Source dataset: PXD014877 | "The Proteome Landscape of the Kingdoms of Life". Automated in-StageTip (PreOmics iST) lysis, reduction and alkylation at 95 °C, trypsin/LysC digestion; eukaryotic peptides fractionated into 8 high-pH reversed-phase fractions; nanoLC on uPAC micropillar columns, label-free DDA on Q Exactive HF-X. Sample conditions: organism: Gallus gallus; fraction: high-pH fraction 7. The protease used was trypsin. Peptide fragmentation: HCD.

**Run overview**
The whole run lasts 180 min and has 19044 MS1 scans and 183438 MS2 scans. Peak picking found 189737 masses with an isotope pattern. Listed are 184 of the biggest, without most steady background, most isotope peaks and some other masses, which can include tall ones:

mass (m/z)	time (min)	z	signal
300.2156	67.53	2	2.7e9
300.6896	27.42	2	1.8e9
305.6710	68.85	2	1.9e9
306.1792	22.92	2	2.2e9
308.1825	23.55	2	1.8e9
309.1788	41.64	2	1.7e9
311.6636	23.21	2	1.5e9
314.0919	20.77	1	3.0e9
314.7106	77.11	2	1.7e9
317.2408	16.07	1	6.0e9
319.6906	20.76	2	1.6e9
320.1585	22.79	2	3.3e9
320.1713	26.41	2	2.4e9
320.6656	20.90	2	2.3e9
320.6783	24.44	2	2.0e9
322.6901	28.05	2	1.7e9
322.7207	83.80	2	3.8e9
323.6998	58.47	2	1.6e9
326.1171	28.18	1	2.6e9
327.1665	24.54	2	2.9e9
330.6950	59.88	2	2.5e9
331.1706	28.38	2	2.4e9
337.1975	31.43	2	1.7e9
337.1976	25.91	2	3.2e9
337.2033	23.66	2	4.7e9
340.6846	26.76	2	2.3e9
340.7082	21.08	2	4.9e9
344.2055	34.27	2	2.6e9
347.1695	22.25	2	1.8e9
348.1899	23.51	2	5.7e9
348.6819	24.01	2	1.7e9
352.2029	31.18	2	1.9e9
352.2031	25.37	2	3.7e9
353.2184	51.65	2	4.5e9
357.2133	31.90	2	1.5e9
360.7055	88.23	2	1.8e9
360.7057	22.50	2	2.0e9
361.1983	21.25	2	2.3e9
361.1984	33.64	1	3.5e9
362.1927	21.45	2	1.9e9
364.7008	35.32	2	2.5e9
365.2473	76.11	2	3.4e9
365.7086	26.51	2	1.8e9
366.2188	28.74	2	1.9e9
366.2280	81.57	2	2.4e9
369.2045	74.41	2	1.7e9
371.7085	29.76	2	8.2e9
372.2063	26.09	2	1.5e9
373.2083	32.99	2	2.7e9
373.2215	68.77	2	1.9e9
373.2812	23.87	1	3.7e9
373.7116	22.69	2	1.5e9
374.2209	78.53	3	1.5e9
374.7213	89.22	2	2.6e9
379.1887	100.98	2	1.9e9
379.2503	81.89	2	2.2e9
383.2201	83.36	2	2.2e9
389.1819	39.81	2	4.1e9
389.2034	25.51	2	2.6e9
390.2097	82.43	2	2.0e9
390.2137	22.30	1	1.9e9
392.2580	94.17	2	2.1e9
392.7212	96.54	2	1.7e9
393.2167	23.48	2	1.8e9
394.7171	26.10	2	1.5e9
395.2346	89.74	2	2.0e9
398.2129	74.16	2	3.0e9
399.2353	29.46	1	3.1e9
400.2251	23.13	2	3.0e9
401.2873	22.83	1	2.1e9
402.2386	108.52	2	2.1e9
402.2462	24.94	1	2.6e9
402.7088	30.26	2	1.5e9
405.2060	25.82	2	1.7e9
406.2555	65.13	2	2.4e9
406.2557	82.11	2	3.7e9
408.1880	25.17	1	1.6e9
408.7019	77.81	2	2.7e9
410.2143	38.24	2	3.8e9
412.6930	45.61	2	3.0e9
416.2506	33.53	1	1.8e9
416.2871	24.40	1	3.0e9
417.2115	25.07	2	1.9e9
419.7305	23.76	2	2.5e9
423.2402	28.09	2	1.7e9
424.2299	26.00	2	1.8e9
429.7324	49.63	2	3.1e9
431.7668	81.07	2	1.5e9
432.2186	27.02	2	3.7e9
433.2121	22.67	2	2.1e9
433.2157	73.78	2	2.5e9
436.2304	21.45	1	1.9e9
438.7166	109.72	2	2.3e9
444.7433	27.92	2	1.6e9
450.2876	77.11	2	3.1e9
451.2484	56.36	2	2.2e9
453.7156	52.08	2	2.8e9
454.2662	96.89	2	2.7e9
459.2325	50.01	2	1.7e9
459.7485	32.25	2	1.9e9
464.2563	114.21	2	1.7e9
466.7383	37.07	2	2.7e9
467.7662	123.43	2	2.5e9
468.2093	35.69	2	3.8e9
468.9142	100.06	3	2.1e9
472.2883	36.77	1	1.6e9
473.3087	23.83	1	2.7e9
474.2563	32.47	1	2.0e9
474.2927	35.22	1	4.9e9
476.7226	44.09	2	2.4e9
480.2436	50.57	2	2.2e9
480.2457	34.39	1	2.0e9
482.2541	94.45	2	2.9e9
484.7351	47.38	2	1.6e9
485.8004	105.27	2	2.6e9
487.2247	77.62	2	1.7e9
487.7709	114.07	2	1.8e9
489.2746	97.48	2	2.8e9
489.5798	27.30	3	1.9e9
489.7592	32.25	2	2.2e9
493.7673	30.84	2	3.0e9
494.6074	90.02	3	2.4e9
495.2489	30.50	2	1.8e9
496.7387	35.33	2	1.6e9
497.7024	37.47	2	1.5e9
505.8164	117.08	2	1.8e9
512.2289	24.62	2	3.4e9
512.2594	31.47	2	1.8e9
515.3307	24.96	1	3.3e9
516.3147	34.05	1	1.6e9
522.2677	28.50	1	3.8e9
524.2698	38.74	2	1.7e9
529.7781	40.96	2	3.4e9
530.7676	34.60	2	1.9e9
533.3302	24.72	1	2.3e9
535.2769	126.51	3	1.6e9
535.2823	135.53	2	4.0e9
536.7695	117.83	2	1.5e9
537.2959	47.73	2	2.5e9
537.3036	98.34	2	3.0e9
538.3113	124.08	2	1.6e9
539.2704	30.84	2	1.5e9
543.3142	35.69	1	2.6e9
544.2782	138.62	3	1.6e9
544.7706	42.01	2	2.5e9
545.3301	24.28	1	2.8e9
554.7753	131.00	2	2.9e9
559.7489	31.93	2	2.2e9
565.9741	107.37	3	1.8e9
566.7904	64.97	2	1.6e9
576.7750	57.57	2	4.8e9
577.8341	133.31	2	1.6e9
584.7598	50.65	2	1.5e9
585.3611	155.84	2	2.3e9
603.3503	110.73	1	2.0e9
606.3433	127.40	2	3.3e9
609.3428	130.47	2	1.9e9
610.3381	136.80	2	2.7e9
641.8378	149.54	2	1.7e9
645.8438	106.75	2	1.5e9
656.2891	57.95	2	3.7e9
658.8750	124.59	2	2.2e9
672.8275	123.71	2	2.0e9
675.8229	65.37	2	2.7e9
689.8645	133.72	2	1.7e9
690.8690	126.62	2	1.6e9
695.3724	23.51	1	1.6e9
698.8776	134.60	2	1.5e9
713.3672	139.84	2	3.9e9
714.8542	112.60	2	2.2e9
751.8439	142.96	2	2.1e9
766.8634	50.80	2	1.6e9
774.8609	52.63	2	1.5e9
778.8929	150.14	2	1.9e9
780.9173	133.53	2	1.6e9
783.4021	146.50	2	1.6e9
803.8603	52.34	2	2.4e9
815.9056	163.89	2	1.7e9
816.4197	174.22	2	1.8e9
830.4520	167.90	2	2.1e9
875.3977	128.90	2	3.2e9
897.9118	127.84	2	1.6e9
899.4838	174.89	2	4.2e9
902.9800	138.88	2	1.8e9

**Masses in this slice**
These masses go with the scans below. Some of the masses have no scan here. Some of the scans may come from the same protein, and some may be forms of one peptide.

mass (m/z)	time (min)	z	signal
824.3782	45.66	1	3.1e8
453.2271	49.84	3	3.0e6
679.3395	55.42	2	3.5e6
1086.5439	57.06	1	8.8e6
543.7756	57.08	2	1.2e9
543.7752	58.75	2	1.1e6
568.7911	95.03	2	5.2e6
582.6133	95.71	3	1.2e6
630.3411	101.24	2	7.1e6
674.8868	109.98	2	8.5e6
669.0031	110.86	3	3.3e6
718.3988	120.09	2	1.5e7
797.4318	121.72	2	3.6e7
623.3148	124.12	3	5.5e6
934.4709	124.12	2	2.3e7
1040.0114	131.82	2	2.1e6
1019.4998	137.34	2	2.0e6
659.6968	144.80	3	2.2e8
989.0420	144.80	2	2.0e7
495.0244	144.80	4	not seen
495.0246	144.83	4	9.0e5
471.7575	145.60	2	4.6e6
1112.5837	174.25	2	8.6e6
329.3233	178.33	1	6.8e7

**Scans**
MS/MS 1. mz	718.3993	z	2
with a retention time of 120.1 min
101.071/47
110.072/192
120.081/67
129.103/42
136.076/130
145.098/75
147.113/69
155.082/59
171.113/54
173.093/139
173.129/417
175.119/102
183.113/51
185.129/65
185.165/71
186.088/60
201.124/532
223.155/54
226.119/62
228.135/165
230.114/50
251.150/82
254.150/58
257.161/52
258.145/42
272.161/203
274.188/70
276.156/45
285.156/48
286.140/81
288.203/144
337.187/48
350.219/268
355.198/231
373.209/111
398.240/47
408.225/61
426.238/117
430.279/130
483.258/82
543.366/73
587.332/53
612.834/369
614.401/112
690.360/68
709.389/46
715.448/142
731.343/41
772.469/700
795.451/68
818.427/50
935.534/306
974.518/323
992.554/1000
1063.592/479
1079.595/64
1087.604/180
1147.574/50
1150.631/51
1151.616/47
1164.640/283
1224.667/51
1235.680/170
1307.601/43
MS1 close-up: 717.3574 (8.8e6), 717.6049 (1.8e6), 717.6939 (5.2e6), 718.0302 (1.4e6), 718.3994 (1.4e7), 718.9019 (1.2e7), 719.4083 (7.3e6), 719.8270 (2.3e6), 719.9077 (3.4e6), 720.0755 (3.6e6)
Identified fragments: Y immonium = 136.076 | internal-AT-CO = 145.098 | internal-AT-H2O = 155.082 | internal-LG = 171.113 | internal-AT = 173.093 | a2 = 173.129 | y1 = 175.119 | b2-H2O = 183.113 | internal-LA = 185.129 | b2 = 201.124 | internal-TAG = 230.114 | b3-H2O = 254.150 | y2-NH3 = 257.161 | b3 = 272.161 | y2 = 274.188 | b4-H2O = 355.198 | b4 = 373.209 | b5-H2O = 426.238 | y4 = 430.279 | b6-H2O = 483.258 | y5 = 543.366 | y6 = 614.401 | precursor-H2O++ = 709.389 | y7 = 715.448 | y8 = 772.469 | y9 = 935.534 | y10 = 992.554 | y11 = 1063.592 | y12 = 1164.640 | y13 = 1235.680
Candidate: SLATAGYGTALGVVR
How sure: 99%
Protein: Methylthioribose-1-phosphate isomerase (MRI1, A0A8V0XJU7) (or a close relative)

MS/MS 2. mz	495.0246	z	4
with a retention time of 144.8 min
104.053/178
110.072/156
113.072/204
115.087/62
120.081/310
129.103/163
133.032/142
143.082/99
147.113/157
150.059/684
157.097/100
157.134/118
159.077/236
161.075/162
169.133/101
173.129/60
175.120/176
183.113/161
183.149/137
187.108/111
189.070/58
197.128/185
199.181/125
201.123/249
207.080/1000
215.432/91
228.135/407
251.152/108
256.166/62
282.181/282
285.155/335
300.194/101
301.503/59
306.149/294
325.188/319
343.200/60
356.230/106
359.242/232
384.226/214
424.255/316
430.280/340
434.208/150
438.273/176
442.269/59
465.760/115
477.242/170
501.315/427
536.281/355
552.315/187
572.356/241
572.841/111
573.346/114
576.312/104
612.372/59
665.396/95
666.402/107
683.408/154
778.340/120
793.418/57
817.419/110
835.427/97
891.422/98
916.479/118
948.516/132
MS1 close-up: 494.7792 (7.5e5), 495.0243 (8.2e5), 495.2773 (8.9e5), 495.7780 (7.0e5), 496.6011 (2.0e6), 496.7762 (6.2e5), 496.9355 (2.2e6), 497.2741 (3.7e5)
Identified fragments: H immonium = 110.072 | y1 = 175.120 | b2 = 251.152 | internal-AAI = 256.166 | internal-AAAA = 285.155 | y3 = 359.242 | y4 = 430.280 | b9-H2O++ = 465.760 | y5 = 501.315 | b5 = 536.281 | y6 = 572.356 | b8-H2O = 817.419 | b8 = 835.427 | y10 = 916.479 | b9 = 948.516
Candidate: LHEGVPTTLIADSAAAAAIR
How sure: 99%
Protein: Methylthioribose-1-phosphate isomerase (MRI1, A0A8V0XJU7)

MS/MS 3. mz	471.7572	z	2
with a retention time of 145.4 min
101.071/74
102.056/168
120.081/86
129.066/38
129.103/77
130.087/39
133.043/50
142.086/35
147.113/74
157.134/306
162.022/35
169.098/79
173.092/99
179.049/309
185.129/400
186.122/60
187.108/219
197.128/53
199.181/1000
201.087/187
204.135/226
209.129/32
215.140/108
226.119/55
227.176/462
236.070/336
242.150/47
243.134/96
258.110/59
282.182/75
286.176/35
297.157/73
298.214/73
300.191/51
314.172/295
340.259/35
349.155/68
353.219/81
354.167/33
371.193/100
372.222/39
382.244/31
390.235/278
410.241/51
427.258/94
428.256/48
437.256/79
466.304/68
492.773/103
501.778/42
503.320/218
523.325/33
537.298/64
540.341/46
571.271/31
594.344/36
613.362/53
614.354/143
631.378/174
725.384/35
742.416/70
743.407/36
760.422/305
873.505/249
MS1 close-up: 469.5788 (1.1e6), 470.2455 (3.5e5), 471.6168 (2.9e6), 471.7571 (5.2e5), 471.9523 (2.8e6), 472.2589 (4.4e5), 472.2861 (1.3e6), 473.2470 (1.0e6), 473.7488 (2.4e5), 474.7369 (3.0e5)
Identified fragments: a2 = 101.071 | b2 = 129.066 | C(cam) immonium = 133.043 | y1 = 179.049 | b3 = 226.119 | y2 = 236.070 | b4 = 297.157 | y3 = 349.155 | a5 = 382.244 | b5 = 410.241
Candidate: GAPAIALLGC[+57.0215]
How sure: 90%
Protein: Methylthioribose-1-phosphate isomerase (MRI1, A0A8V0XJU7)

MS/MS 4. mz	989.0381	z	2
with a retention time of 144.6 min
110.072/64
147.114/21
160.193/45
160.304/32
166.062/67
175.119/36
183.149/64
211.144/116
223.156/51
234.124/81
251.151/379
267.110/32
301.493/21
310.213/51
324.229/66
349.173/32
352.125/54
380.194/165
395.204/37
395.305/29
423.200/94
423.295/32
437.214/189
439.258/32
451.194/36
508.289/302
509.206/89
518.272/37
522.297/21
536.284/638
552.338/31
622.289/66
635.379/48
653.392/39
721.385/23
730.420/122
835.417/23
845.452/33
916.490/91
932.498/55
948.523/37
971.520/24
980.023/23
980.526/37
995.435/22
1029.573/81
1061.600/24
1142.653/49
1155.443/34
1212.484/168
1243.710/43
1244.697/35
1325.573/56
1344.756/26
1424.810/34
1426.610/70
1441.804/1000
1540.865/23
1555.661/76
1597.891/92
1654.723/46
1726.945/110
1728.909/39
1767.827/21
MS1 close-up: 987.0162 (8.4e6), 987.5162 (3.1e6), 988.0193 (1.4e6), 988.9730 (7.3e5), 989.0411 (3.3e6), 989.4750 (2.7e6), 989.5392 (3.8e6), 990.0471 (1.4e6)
Same neutral mass as scan 2, at another charge and at about the same time. The peaks in common include that scan's b2, b5, b9, y1 and y10.
Identified fragments: H immonium = 110.072 | y1 = 175.119 | a2 = 223.156 | b2 = 251.151 | internal-HE = 267.110 | b3 = 380.194 | internal-HEGV = 423.200 | b4 = 437.214 | a5 = 508.289 | b5-H2O = 518.272 | b10-H2O++ = 522.297 | b5 = 536.284 | y8 = 730.420 | y9 = 845.452 | y10 = 916.490 | y19++ = 932.498 | b9 = 948.523 | precursor-NH3++ = 980.526 | y11 = 1029.573 | b10 = 1061.600 | y12 = 1142.653 | y13 = 1243.710 | y14 = 1344.756 | y15 = 1441.804 | y16 = 1540.865 | y17 = 1597.891 | y18 = 1726.945
Candidate: LHEGVPTTLIADSAAAAAIR
How sure: 99%
Protein: Methylthioribose-1-phosphate isomerase (MRI1, A0A8V0XJU7)

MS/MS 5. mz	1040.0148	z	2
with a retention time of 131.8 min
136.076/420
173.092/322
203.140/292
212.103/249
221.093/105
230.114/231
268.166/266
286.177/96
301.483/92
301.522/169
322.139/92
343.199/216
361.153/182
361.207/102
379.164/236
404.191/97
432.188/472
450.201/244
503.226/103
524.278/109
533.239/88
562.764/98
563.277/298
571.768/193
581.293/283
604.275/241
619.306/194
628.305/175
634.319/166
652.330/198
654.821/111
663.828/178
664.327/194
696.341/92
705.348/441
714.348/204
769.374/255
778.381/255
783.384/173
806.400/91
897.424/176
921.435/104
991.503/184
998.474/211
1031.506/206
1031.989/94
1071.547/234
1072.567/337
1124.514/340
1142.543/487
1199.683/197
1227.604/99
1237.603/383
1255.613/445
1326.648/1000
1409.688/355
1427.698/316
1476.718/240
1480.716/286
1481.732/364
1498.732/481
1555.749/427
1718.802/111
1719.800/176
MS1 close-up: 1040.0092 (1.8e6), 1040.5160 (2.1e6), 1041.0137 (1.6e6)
Identified fragments: Y immonium = 136.076 | b2 = 173.092 | y2 = 203.140 | internal-TAG-H2O = 212.103 | internal-GY = 221.093 | internal-TAG = 230.114 | b3-H2O = 268.166 | b3 = 286.177 | internal-YGT = 322.139 | y4-H2O = 343.199 | y4 = 361.207 | internal-GYGT = 379.164 | y5 = 524.278 | b11-H2O++ = 562.764 | y6-H2O = 563.277 | b11++ = 571.768 | y6 = 581.293 | b12-H2O++ = 619.306 | b12++ = 628.305 | y7-H2O = 634.319 | y7 = 652.330 | b13-H2O++ = 654.821 | b13++ = 663.828 | b13++ 13C = 664.327 | b14-H2O++ = 705.348 | b14++ = 714.348 | b16-H2O++ = 769.374 | b16++ = 778.381 | b7 = 783.384 | y9-H2O = 806.400 | b8 = 897.424 | b9 = 998.474 | precursor-NH3++ = 1031.506 | b11-H2O = 1124.514 | b12-H2O = 1237.603 | b12 = 1255.613 | b13 = 1326.648 | b14-H2O = 1409.688 | b14 = 1427.698 | b15-H2O = 1480.716 | b15-H2O 13C = 1481.732 | b15 = 1498.732 | b16 = 1555.749 | b17 = 1718.802 | b17 13C = 1719.800
Candidate: ATLLSHC[+57.0215]NTGSLATAGYGTAL
How sure: 99%
Protein: Methylthioribose-1-phosphate isomerase (MRI1, A0A8V0XJU7)

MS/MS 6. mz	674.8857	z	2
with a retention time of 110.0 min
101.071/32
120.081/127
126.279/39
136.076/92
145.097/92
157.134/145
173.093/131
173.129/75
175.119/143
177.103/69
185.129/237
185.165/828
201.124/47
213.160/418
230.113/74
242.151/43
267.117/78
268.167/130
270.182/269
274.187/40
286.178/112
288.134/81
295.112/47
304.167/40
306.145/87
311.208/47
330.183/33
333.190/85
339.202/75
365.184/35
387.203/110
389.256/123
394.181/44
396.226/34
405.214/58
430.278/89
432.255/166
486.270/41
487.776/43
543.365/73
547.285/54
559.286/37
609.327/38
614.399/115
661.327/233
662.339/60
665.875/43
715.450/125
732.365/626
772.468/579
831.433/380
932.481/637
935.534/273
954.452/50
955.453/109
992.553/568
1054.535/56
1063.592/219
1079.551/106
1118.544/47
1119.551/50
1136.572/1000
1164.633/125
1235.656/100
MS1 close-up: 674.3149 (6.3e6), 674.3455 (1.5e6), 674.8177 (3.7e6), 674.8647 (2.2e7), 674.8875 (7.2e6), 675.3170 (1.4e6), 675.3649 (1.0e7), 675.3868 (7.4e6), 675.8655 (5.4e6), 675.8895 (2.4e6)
Compared with scan 1, this peptide measures about 87.03 Da lighter. Shared peaks include that scan's y5, y6, y7, y8, y9, y10, y11 and y12. Moved by the same mass: that scan's b3 to 185.129 (b2 here), b4 to 286.178 (b3 here).
Identified fragments: Y immonium = 136.076 | a2 = 157.134 | y1 = 175.119 | b2 = 185.129 | internal-TAG = 230.113 | internal-ALG = 242.151 | b3-H2O = 268.167 | internal-LGV = 270.182 | y2 = 274.187 | b3 = 286.178 | b4-H2O = 339.202 | b5-H2O = 396.226 | y4 = 430.278 | y10-H2O++ = 487.776 | y5 = 543.365 | b6-H2O = 559.286 | y6 = 614.399 | precursor-H2O++ = 665.875 | y7 = 715.450 | y8 = 772.468 | y9 = 935.534 | y10 = 992.553 | y11 = 1063.592 | y12 = 1164.633
Candidate: LATAGYGTALGVVR
How sure: 99%
Protein: Methylthioribose-1-phosphate isomerase (MRI1, A0A8V0XJU7) (or a close relative)

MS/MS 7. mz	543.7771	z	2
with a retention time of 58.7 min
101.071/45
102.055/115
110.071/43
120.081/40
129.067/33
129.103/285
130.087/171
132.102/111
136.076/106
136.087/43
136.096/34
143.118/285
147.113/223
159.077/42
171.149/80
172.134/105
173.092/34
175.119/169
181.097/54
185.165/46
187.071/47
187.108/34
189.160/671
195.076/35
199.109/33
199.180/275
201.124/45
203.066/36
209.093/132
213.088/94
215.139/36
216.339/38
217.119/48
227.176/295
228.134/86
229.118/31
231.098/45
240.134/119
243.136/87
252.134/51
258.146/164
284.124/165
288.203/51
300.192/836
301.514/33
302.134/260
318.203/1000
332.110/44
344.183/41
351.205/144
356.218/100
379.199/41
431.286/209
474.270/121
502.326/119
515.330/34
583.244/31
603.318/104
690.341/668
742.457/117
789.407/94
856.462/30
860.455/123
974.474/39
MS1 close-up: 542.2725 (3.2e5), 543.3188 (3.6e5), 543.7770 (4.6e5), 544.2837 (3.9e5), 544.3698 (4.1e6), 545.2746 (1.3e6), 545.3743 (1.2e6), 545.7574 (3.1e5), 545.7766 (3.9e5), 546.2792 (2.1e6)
Identified fragments: a1 = 102.055 | y1 = 175.119 | a2 = 199.109 | b2-H2O = 209.093 | y2 = 288.203 | b4-H2O = 379.199 | y4 = 474.270 | y5 = 603.318 | y6 = 690.341 | y7 = 789.407 | y8 = 860.455
Candidate: EPAVSEGELR
How sure: 99%
Protein: Methylthioribose-1-phosphate isomerase (MRI1, A0A8V0XJU7)

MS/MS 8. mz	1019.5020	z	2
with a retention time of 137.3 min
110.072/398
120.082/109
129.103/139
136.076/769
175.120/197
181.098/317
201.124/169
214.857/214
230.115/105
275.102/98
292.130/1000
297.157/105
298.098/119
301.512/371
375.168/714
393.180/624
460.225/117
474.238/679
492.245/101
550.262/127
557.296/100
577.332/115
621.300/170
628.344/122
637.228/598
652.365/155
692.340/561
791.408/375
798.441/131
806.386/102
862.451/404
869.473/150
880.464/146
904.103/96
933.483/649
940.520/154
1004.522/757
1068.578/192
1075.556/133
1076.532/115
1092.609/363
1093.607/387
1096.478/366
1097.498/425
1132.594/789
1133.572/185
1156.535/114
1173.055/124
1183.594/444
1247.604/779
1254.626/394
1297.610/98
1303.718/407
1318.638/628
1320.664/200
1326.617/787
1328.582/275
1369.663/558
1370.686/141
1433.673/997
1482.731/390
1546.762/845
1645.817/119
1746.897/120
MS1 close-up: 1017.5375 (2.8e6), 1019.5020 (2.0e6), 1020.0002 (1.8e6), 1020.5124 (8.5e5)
Identified fragments: Y immonium = 136.076 | y1 = 175.120 | internal-TV = 201.124 | internal-QT = 230.115 | b2-NH3 = 275.102 | b2 = 292.130 | b3-H2O = 375.168 | b3 = 393.180 | b4-H2O = 474.238 | b4 = 492.245 | y4 = 550.262 | y5 = 621.300 | y6-CH4SO = 628.344 | y6 = 692.340 | b7 = 791.408 | y8 = 862.451 | y9 = 933.483 | y10-CH4SO = 940.520 | y10 = 1004.522 | y12-CH4SO = 1068.578 | y11 = 1075.556 | y12 = 1132.594 | b13 = 1247.604 | y14 = 1318.638 | y15 = 1433.673 | y16 = 1546.762 | y17 = 1645.817 | y18 = 1746.897
Candidate: YQTVLDADGAAAAVAAM[+15.9949]EVR
How sure: 99%
Protein: Methylthioribose-1-phosphate isomerase (MRI1, A0A8V0XJU7)

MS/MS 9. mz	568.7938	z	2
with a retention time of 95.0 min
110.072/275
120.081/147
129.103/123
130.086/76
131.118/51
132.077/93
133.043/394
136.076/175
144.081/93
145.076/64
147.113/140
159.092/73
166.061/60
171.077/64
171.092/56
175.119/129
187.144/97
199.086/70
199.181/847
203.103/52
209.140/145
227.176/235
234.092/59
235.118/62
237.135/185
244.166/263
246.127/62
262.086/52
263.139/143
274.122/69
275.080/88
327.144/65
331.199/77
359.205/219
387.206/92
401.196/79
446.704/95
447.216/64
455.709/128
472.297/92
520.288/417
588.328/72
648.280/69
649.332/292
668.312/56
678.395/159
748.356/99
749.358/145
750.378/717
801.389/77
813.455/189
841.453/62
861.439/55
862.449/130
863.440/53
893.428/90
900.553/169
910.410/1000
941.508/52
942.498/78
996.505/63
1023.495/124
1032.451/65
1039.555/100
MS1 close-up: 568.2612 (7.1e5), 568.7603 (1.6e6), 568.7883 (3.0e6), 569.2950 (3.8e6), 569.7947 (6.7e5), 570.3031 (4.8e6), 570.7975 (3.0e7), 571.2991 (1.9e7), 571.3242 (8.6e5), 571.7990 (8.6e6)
Identified fragments: F immonium = 120.081 | C(cam) immonium = 133.043 | a2 = 199.181 | b2 = 227.176 | internal-C[+57.0215]T-CO = 234.092 | internal-LC[+57.0215]-CO = 246.127 | internal-C[+57.0215]T = 262.086 | y2 = 263.139 | internal-LC[+57.0215] = 274.122 | b3 = 387.206 | y7-H2O++ = 446.704 | y7++ = 455.709 | y4 = 520.288 | y5 = 649.332 | y6 = 750.378 | y7 = 910.410 | y8 = 1023.495
Candidate: LLC[+57.0215]TETRPF
How sure: 99%
Protein: Methylthioribose-1-phosphate isomerase (MRI1, A0A8V0XJU7)

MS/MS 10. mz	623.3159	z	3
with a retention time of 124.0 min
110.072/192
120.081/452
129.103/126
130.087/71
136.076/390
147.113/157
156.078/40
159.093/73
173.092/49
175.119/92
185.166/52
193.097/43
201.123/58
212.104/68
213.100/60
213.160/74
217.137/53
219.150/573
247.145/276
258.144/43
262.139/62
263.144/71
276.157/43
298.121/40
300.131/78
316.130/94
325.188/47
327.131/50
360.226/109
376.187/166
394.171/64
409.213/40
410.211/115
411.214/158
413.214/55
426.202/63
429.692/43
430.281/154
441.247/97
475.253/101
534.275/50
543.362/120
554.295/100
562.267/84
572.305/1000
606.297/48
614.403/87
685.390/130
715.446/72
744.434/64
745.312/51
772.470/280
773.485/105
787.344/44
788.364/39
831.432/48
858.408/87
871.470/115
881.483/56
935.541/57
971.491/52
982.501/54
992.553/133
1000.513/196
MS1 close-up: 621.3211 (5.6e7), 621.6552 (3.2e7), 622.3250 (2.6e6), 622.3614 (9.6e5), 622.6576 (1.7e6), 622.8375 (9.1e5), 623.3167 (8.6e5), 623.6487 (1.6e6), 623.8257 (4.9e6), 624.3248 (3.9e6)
Relative to scan 1, the neutral mass is about 432.14 Da heavier. Shared peaks include scan 1's y1, y4, y5, y6, y7, y8, y9 and y10.
Identified fragments: Y immonium = 136.076 | y1 = 175.119 | y4 = 430.281 | y5 = 543.362 | y6 = 614.403 | y7 = 715.446 | y8 = 772.470 | b8-H2O = 787.344 | y9 = 935.541 | y10 = 992.553
Candidate: C[+57.0215]NTGSLATAGYGTALGVVR
How sure: 90%
Protein: Methylthioribose-1-phosphate isomerase (MRI1, A0A8V0XJU7) (or a close relative)

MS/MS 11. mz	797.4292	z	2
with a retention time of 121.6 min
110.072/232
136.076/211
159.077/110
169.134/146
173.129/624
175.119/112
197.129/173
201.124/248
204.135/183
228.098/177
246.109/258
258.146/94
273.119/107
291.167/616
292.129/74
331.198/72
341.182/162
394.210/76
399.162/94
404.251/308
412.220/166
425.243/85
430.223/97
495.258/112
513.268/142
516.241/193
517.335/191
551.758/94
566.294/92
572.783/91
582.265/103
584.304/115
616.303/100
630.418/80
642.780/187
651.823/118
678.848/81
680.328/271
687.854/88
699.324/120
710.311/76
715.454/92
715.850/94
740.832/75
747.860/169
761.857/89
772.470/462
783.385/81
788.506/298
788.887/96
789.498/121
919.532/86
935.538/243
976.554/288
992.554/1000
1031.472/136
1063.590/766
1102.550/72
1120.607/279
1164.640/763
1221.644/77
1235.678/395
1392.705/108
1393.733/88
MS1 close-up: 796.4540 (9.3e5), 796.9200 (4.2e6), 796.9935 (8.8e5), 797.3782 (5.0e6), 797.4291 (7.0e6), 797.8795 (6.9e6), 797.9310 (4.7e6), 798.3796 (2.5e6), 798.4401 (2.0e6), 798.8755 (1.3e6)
Compared with scan 1, this peptide measures about 158.06 Da heavier. Recurring here: that scan's y1, y7, y8, y9, y10, y11, y12 and y13.
Identified fragments: Y immonium = 136.076 | b2 = 159.077 | internal-SL-CO = 173.129 | y1 = 175.119 | internal-SL = 201.124 | b3-H2O = 228.098 | b3 = 246.109 | internal-GSL = 258.146 | internal-AGY = 292.129 | b4-H2O = 341.182 | b5-H2O = 412.220 | b6-H2O = 513.268 | b7-H2O = 584.304 | y7 = 715.454 | y8 = 772.470 | y9 = 935.538 | y10 = 992.554 | y11 = 1063.590 | y12 = 1164.640 | y13 = 1235.678
Candidate: TGSLATAGYGTALGVVR
How sure: 99%
Protein: Methylthioribose-1-phosphate isomerase (MRI1, A0A8V0XJU7) (or a close relative)

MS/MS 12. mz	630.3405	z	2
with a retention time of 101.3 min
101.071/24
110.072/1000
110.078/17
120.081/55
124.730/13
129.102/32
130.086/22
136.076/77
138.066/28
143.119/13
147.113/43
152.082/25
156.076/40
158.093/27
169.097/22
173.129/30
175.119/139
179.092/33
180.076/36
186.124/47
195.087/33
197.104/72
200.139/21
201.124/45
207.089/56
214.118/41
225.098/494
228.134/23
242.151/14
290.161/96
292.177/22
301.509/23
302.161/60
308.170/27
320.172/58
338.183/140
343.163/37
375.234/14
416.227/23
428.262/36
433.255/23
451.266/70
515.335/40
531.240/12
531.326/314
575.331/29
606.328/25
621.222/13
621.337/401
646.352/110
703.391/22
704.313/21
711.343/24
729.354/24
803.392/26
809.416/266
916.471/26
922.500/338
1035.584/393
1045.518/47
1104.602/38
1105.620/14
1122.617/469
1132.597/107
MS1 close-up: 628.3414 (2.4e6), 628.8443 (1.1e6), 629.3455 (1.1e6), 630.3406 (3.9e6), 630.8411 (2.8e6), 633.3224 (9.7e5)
Identified fragments: H immonium = 110.072 | Y immonium = 136.076 | y1-NH3 = 158.093 | internal-SI-CO = 173.129 | y1 = 175.119 | a2 = 197.104 | internal-SI = 201.124 | b2-H2O = 207.089 | b2 = 225.098 | b3-H2O = 320.172 | b3 = 338.183 | y3 = 375.234 | b4-H2O = 433.255 | b4 = 451.266 | y5 = 531.326 | precursor-H2O++ = 621.337 | y6 = 646.352 | b6-H2O = 711.343 | b6 = 729.354 | y7 = 809.416 | y8 = 922.500 | y9 = 1035.584 | y10-H2O = 1104.602 | y10 = 1122.617
Candidate: HSILYDGVSLR
How sure: 99%
Protein: Methylthioribose-1-phosphate isomerase (MRI1, A0A8V0XJU7)

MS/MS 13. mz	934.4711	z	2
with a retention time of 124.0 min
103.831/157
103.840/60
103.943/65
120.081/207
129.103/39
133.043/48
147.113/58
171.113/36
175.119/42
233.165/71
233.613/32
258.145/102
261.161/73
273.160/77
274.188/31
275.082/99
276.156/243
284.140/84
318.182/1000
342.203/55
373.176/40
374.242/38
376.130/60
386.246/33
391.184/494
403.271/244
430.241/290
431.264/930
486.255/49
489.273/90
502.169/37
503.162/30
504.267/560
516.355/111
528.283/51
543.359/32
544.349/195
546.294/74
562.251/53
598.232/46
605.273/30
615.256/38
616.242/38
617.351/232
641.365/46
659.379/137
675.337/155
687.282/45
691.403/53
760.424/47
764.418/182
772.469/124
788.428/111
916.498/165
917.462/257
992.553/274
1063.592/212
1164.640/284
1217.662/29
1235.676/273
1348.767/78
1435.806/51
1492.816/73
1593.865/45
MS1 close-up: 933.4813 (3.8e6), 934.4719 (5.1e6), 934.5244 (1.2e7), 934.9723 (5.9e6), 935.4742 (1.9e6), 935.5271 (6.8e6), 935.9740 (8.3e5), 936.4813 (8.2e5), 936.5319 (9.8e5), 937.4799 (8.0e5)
Same neutral mass as scan 10, at another charge and at about the same time. The peaks in common include scan 10's y1, y5, y8 and y10.
Identified fragments: a1 = 133.043 | y1 = 175.119 | internal-GSL = 258.145 | y2 = 274.188 | b2 = 275.082 | b3 = 376.130 | b5-H2O = 502.169 | b5-NH3 = 503.162 | y5 = 543.359 | b6-H2O = 615.256 | b6-NH3 = 616.242 | b7-NH3 = 687.282 | y8 = 772.469 | y17-H2O++ = 788.428 | y10 = 992.553 | y11 = 1063.592 | y12 = 1164.640 | y13-H2O = 1217.662 | y13 = 1235.676 | y14 = 1348.767 | y15 = 1435.806 | y16 = 1492.816 | y17 = 1593.865
Candidate: C[+57.0215]NTGSLATAGYGTALGVVR
How sure: 99%
Protein: Methylthioribose-1-phosphate isomerase (MRI1, A0A8V0XJU7) (or a close relative)

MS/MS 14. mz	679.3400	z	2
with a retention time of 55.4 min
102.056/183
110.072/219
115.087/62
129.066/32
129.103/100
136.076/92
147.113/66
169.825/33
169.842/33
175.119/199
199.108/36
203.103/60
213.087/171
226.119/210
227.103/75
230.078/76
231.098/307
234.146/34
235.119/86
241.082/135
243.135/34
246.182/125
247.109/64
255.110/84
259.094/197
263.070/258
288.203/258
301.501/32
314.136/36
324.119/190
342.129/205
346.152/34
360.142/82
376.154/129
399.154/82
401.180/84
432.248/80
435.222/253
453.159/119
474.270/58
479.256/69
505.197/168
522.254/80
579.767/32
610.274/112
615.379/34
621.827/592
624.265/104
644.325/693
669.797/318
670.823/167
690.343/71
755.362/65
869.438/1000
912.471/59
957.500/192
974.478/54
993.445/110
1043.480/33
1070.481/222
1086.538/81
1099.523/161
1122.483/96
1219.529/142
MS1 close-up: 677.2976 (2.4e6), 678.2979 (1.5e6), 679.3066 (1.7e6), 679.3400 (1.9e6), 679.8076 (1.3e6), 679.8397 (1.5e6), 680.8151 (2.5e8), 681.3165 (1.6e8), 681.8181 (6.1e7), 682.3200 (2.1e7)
Compared with scan 7, this peptide measures about 271.13 Da heavier. Shared peaks include that scan's y1, y2, y4 and y6.
Identified fragments: E immonium = 102.056 | y1 = 175.119 | b2-NH3 = 255.110 | y2 = 288.203 | b3 = 401.180 | y4 = 474.270 | y9++ = 479.256 | y11++ = 621.827 | precursor-NH3++ = 670.823 | y6 = 690.343 | b7 = 755.362 | y9 = 957.500 | b10 = 1070.481 | y10 = 1086.538
Candidate: DREPAVSEGELR
How sure: 99%
Protein: Methylthioribose-1-phosphate isomerase (MRI1, A0A8V0XJU7)

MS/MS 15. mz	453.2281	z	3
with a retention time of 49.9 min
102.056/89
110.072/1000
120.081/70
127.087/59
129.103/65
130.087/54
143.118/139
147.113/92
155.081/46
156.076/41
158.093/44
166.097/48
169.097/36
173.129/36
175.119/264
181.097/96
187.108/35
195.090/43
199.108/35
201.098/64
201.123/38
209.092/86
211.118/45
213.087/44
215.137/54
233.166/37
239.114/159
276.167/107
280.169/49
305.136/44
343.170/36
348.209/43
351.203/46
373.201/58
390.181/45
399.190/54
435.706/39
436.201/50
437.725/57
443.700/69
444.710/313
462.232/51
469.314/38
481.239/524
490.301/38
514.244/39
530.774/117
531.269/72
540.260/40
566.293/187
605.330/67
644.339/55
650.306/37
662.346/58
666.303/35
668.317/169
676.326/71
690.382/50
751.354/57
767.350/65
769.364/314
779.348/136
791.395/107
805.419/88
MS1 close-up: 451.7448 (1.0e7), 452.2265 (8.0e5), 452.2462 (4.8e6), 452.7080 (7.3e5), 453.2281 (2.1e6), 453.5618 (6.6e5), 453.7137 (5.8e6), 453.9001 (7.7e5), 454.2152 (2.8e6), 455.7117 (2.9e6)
Identified fragments: a1 = 102.056 | y1-NH3 = 158.093 | y1 = 175.119 | a2 = 199.108 | b2-H2O = 209.092 | y4++ = 280.169 | y6++ = 373.201 | y7++ = 437.725 | y8++ = 481.239 | y9++ = 530.774 | y10++ = 566.293
Candidate: EPAVSEGELRDR
How sure: 99%
Protein: Methylthioribose-1-phosphate isomerase (MRI1, A0A8V0XJU7)

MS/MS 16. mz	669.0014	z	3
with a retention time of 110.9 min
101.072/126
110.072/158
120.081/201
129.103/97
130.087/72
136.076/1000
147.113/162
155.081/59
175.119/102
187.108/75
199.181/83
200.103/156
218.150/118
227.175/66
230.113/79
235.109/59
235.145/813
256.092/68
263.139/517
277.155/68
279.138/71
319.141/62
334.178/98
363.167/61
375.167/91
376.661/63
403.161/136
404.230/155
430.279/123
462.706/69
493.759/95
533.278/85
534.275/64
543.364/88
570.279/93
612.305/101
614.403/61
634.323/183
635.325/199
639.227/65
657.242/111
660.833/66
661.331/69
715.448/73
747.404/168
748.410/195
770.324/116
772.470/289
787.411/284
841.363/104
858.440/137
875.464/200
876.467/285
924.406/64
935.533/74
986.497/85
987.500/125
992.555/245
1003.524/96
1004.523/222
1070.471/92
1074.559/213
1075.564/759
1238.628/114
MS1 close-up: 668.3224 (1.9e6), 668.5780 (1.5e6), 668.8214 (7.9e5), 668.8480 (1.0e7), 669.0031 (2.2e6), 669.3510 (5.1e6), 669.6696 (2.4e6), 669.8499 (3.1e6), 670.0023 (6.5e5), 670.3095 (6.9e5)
Compared with scan 13, the neutral mass is about 137.05 Da heavier. The peaks in common include scan 13's y1, y5, y8 and y10.
Identified fragments: H immonium = 110.072 | Y immonium = 136.076 | y1 = 175.119 | internal-TAG = 230.113 | b7-H2O++ = 376.661 | y4 = 430.279 | b9-H2O++ = 462.706 | y5 = 543.364 | y6 = 614.403 | b6-H2O = 639.227 | b6 = 657.242 | y7 = 715.448 | b7 = 770.324 | y8 = 772.470 | b8 = 841.363 | b9-H2O = 924.406 | y9 = 935.533 | y10 = 992.555 | b11 = 1070.471
Candidate: HC[+57.0215]NTGSLATAGYGTALGVVR
How sure: 99%
Protein: Methylthioribose-1-phosphate isomerase (MRI1, A0A8V0XJU7) (or a close relative)

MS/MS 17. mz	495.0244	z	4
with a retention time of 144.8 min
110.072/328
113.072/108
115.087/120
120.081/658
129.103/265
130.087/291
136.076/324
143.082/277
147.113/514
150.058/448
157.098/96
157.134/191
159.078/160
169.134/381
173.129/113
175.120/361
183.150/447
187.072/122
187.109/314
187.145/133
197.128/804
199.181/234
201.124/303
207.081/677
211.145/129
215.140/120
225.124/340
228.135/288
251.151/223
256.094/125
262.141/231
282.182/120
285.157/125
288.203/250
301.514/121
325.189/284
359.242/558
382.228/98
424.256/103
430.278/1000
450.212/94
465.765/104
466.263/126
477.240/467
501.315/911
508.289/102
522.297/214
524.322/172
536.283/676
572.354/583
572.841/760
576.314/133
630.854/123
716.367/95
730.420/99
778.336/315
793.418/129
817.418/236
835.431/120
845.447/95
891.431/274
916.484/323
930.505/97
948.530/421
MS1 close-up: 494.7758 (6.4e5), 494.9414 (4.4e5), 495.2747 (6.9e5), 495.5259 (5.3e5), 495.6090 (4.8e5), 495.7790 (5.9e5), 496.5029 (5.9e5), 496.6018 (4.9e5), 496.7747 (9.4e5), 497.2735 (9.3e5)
Same precursor as scan 2 and at about the same time. Shared peaks include that scan's b8, b9, y1, y3, y4, y5, y6 and y10.
Identified fragments: H immonium = 110.072 | y1 = 175.120 | b2 = 251.151 | internal-AAAA = 285.157 | y2 = 288.203 | y3 = 359.242 | y4 = 430.278 | y5 = 501.315 | a5 = 508.289 | b10-H2O++ = 522.297 | b5 = 536.283 | y6 = 572.354 | b7-H2O = 716.367 | y8 = 730.420 | b8-H2O = 817.418 | b8 = 835.431 | y9 = 845.447 | y10 = 916.484 | b9-H2O = 930.505 | b9 = 948.530
Candidate: LHEGVPTTLIADSAAAAAIR
How sure: 99%
Protein: Methylthioribose-1-phosphate isomerase (MRI1, A0A8V0XJU7)

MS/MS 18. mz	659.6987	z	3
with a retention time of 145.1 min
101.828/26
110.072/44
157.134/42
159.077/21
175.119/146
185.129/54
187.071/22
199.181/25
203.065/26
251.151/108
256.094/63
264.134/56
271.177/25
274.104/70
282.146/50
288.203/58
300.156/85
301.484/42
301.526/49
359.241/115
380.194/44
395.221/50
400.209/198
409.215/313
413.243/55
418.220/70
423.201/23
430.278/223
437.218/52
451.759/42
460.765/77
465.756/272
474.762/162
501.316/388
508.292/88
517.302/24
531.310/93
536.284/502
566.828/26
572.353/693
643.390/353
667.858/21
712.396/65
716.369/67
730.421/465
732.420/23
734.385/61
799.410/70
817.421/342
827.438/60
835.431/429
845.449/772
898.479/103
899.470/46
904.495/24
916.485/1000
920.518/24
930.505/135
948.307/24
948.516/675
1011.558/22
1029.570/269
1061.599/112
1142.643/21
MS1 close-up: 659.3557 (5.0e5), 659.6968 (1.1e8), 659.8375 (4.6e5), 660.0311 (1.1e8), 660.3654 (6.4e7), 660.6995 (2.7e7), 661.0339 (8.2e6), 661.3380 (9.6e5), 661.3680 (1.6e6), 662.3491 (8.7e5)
Same neutral mass as scan 2, in a different charge state and at about the same time. The peaks in common include scan 2's b8, b9, y1, y3, y4, y5, y6 and y10.
Identified fragments: H immonium = 110.072 | internal-IA-CO = 157.134 | internal-SA = 159.077 | y1 = 175.119 | internal-IA = 185.129 | internal-EG = 187.071 | internal-DS = 203.065 | b2 = 251.151 | internal-ADS-H2O = 256.094 | y2-NH3 = 271.177 | internal-ADS = 274.104 | internal-PTT-H2O = 282.146 | y2 = 288.203 | internal-PTT = 300.156 | y3 = 359.241 | b3 = 380.194 | b8-H2O++ = 409.215 | internal-PTTL = 413.243 | b8++ = 418.220 | internal-HEGV = 423.201 | y4 = 430.278 | b4 = 437.218 | b9-H2O++ = 465.756 | b9++ = 474.762 | y5 = 501.316 | a5 = 508.292 | b10++ = 531.310 | b5 = 536.284 | b11++ = 566.828 | y6 = 572.353 | y7 = 643.390 | b13++ = 667.858 | b7-H2O = 716.369 | y8 = 730.421 | b7 = 734.385 | b8-H2O = 817.421 | y9-H2O = 827.438 | b8 = 835.431 | y9 = 845.449 | y10-H2O = 898.479 | y10 = 916.485 | a9 = 920.518 | b9-H2O = 930.505 | b9 = 948.516 | y11-H2O = 1011.558 | y11 = 1029.570 | b10 = 1061.599
Candidate: LHEGVPTTLIADSAAAAAIR
How sure: 99%
Protein: Methylthioribose-1-phosphate isomerase (MRI1, A0A8V0XJU7)

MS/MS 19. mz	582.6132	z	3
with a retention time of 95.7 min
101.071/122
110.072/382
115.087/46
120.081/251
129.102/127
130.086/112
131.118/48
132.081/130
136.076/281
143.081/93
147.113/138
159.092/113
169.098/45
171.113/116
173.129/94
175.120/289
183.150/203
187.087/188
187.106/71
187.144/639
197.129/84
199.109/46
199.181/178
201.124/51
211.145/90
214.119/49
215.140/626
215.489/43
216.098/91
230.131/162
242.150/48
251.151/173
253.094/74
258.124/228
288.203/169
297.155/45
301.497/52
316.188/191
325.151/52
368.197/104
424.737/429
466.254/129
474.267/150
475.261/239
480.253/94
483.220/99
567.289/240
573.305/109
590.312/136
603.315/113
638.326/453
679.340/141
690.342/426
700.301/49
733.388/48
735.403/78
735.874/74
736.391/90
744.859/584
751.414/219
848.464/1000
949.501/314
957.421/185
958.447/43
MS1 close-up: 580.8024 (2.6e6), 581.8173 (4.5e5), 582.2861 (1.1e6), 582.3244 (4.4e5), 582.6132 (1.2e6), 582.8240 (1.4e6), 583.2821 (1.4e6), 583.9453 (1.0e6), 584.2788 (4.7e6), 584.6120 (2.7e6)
Relative to scan 14, the neutral mass is about 388.15 Da heavier. Shared peaks include scan 14's y1, y2, y4 and y6.
Identified fragments: W immonium = 159.092 | y1 = 175.120 | a2 = 230.131 | b2 = 258.124 | y2 = 288.203 | y4 = 474.267 | y5 = 603.315 | y12++ = 679.340 | y6 = 690.342 | y13++ = 744.859 | b8 = 957.421
Candidate: AWMDREPAVSEGELR
How sure: 99%
Protein: Methylthioribose-1-phosphate isomerase (MRI1, A0A8V0XJU7)

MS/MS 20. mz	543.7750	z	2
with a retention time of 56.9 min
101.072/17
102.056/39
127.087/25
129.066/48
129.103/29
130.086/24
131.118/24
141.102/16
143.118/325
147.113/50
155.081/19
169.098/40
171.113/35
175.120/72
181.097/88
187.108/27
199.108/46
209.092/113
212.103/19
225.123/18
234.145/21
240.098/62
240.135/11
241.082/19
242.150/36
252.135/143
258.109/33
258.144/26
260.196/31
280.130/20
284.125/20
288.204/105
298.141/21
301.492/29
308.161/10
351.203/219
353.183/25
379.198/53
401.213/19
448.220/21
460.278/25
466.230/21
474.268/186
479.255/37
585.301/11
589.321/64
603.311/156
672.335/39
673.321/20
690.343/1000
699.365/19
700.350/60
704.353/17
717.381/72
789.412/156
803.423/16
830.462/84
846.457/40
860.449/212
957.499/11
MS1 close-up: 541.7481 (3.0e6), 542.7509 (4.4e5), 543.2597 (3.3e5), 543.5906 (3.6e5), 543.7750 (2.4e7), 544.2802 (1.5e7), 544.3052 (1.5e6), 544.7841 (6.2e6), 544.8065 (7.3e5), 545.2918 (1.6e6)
The same precursor as scan 7, but 2 min earlier. Shared peaks include that scan's y1, y2, y4, y5, y6, y7 and y8.
Identified fragments: a1 = 102.056 | internal-PA-CO = 141.102 | internal-AV-CO = 143.118 | internal-PA = 169.098 | internal-AV = 171.113 | y1 = 175.120 | internal-VS = 187.108 | a2 = 199.108 | b2-H2O = 209.092 | internal-AVS-H2O = 240.135 | internal-AVS = 258.144 | b3-H2O = 280.130 | y2 = 288.204 | b3 = 298.141 | b4-H2O = 379.198 | b5-H2O = 466.230 | y4 = 474.268 | y9++ = 479.255 | y5-H2O = 585.301 | y5 = 603.311 | y6-H2O = 672.335 | y6-NH3 = 673.321 | y6 = 690.343 | y7 = 789.412 | y8 = 860.449 | y9 = 957.499
Candidate: EPAVSEGELR
How sure: 99%
Protein: Methylthioribose-1-phosphate isomerase (MRI1, A0A8V0XJU7)

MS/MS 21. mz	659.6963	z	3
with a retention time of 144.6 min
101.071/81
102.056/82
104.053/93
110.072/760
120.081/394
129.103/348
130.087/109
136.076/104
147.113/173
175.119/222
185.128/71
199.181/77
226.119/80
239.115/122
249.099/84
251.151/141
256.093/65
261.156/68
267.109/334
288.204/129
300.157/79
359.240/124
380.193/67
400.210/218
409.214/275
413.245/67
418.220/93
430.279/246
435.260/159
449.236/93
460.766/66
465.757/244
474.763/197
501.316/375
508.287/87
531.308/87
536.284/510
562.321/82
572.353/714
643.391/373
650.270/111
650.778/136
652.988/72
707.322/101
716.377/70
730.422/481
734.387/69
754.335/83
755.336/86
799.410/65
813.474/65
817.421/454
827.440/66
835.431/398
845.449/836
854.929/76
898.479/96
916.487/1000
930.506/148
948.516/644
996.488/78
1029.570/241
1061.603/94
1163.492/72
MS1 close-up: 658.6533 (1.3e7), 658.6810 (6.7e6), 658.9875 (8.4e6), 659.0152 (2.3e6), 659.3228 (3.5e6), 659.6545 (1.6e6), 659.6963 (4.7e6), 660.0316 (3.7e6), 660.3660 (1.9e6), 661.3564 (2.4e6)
The same neutral mass as scan 17, in a different charge state and at about the same time. The peaks in common include that scan's y2, y3, y4, y5, y6, y8, y9 and y10.
Identified fragments: E immonium = 102.056 | H immonium = 110.072 | y1 = 175.119 | internal-IA = 185.128 | internal-HE-CO = 239.115 | internal-HE-H2O = 249.099 | b2 = 251.151 | internal-HE = 267.109 | y2 = 288.204 | internal-PTT = 300.157 | y3 = 359.240 | b3 = 380.193 | b8-H2O++ = 409.214 | b8++ = 418.220 | y4 = 430.279 | b9-H2O++ = 465.757 | b9++ = 474.763 | y5 = 501.316 | a5 = 508.287 | b10++ = 531.308 | b5 = 536.284 | y6 = 572.353 | y7 = 643.391 | b7-H2O = 716.377 | y8 = 730.422 | b7 = 734.387 | b8-H2O = 817.421 | y9-H2O = 827.440 | b8 = 835.431 | y9 = 845.449 | y10-H2O = 898.479 | y10 = 916.487 | b9-H2O = 930.506 | b9 = 948.516 | y11 = 1029.570 | b10 = 1061.603
Candidate: LHEGVPTTLIADSAAAAAIR
How sure: 99%
Protein: Methylthioribose-1-phosphate isomerase (MRI1, A0A8V0XJU7)

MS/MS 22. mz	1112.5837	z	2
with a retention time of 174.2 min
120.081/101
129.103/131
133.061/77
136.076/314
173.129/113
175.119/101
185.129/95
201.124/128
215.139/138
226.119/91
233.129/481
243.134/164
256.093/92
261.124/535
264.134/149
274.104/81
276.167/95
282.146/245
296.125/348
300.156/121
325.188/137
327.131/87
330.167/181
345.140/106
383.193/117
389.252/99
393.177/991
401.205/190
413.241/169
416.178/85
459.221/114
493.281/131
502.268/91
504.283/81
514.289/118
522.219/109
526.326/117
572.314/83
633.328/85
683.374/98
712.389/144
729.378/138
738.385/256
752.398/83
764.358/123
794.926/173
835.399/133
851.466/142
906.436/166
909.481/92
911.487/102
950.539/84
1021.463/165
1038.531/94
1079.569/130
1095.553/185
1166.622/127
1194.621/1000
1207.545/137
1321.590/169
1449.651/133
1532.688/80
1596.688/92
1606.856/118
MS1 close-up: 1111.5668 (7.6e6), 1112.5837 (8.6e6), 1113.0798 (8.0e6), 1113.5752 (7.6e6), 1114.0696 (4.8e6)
Identified fragments: b2 = 215.139 | internal-ADS-H2O = 256.093 | internal-ADS = 274.104 | internal-PTT-H2O = 282.146 | internal-PTT = 300.156 | internal-ADSA = 345.140 | internal-EGVP = 383.193 | internal-PTTL = 413.241 | y5-H2O = 416.178 | internal-PTTLI = 526.326 | b14-H2O++ = 738.385 | b15-H2O++ = 794.926 | b16-H2O++ = 851.466 | b8 = 909.481 | b9 = 1038.531 | b10 = 1095.553 | a11 = 1166.622 | b11 = 1194.621 | b15 = 1606.856
Candidate: LTALEMLHEGVPTTLIADSAAA
How sure: 70%
Protein: Methylthioribose-1-phosphate isomerase (MRI1, A0A8V0XJU7), if the peptide is right

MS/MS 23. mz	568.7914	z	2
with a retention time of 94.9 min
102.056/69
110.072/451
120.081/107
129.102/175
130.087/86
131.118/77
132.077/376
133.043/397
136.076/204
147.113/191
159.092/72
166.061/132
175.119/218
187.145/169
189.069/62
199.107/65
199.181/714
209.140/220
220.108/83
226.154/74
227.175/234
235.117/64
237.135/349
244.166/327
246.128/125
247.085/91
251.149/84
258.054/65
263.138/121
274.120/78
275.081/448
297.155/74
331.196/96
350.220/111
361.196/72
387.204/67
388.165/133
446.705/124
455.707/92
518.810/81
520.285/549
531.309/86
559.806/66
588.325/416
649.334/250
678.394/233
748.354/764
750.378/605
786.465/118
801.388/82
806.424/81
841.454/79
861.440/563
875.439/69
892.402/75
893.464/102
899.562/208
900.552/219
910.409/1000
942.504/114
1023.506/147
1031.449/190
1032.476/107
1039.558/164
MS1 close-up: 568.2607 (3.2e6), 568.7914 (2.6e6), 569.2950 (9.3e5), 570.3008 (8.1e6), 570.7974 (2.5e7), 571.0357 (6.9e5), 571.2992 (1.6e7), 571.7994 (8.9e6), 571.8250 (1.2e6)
The same precursor as scan 9 and at about the same time. Shared peaks include that scan's b3, y2, y4, y5, y6, y7, y7++ and y8.
Identified fragments: E immonium = 102.056 | F immonium = 120.081 | C(cam) immonium = 133.043 | a2 = 199.181 | b2 = 227.175 | y2 = 263.138 | b3 = 387.204 | y7-H2O++ = 446.705 | y7++ = 455.707 | y4 = 520.285 | y5 = 649.334 | y6 = 750.378 | y7-H2O = 892.402 | y7 = 910.409 | y8 = 1023.506
Candidate: LLC[+57.0215]TETRPF
How sure: 99%
Protein: Methylthioribose-1-phosphate isomerase (MRI1, A0A8V0XJU7)

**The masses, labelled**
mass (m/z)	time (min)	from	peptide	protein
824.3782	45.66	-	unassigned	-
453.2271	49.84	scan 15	EPAVSEGELRDR	MRI1
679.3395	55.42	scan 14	DREPAVSEGELR	MRI1
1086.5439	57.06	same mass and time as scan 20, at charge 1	EPAVSEGELR	MRI1
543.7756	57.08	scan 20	EPAVSEGELR	MRI1
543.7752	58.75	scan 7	EPAVSEGELR	MRI1
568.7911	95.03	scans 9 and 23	LLC[+57.0215]TETRPF	MRI1
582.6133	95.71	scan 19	AWMDREPAVSEGELR	MRI1
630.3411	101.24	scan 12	HSILYDGVSLR	MRI1
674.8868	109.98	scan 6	LATAGYGTALGVVR	MRI1 (or a close relative)
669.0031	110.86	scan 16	HC[+57.0215]NTGSLATAGYGTALGVVR	MRI1 (or a close relative)
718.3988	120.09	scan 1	SLATAGYGTALGVVR	MRI1 (or a close relative)
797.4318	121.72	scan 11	TGSLATAGYGTALGVVR	MRI1 (or a close relative)
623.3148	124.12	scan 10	C[+57.0215]NTGSLATAGYGTALGVVR	MRI1 (or a close relative)
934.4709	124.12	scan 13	C[+57.0215]NTGSLATAGYGTALGVVR	MRI1 (or a close relative)
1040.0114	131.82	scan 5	ATLLSHC[+57.0215]NTGSLATAGYGTAL	MRI1
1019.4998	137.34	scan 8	YQTVLDADGAAAAVAAM[+15.9949]EVR	MRI1
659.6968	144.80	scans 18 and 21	LHEGVPTTLIADSAAAAAIR	MRI1
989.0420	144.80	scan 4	LHEGVPTTLIADSAAAAAIR	MRI1
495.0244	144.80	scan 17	LHEGVPTTLIADSAAAAAIR	MRI1
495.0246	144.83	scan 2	LHEGVPTTLIADSAAAAAIR	MRI1
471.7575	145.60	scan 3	GAPAIALLGC[+57.0215]	MRI1
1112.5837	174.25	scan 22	LTALEMLHEGVPTTLIADSAAA (uncertain)	MRI1, if the peptide is right
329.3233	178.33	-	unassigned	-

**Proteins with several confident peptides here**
- Scans 1, 2, 3, 4, 5, 6, 7, 8, 9, 10, 11, 12, 13, 14, 15, 16, 17, 18, 19, 20, 21 and 23: 15 peptides of Methylthioribose-1-phosphate isomerase (MRI1, A0A8V0XJU7). These scans cover residues 17-27, 40-69, 123-139, 176-200, 211-219 and 231-250 of its 463 residues. 5 of the peptides could also come from a close relative. Scan 22 may belong here too.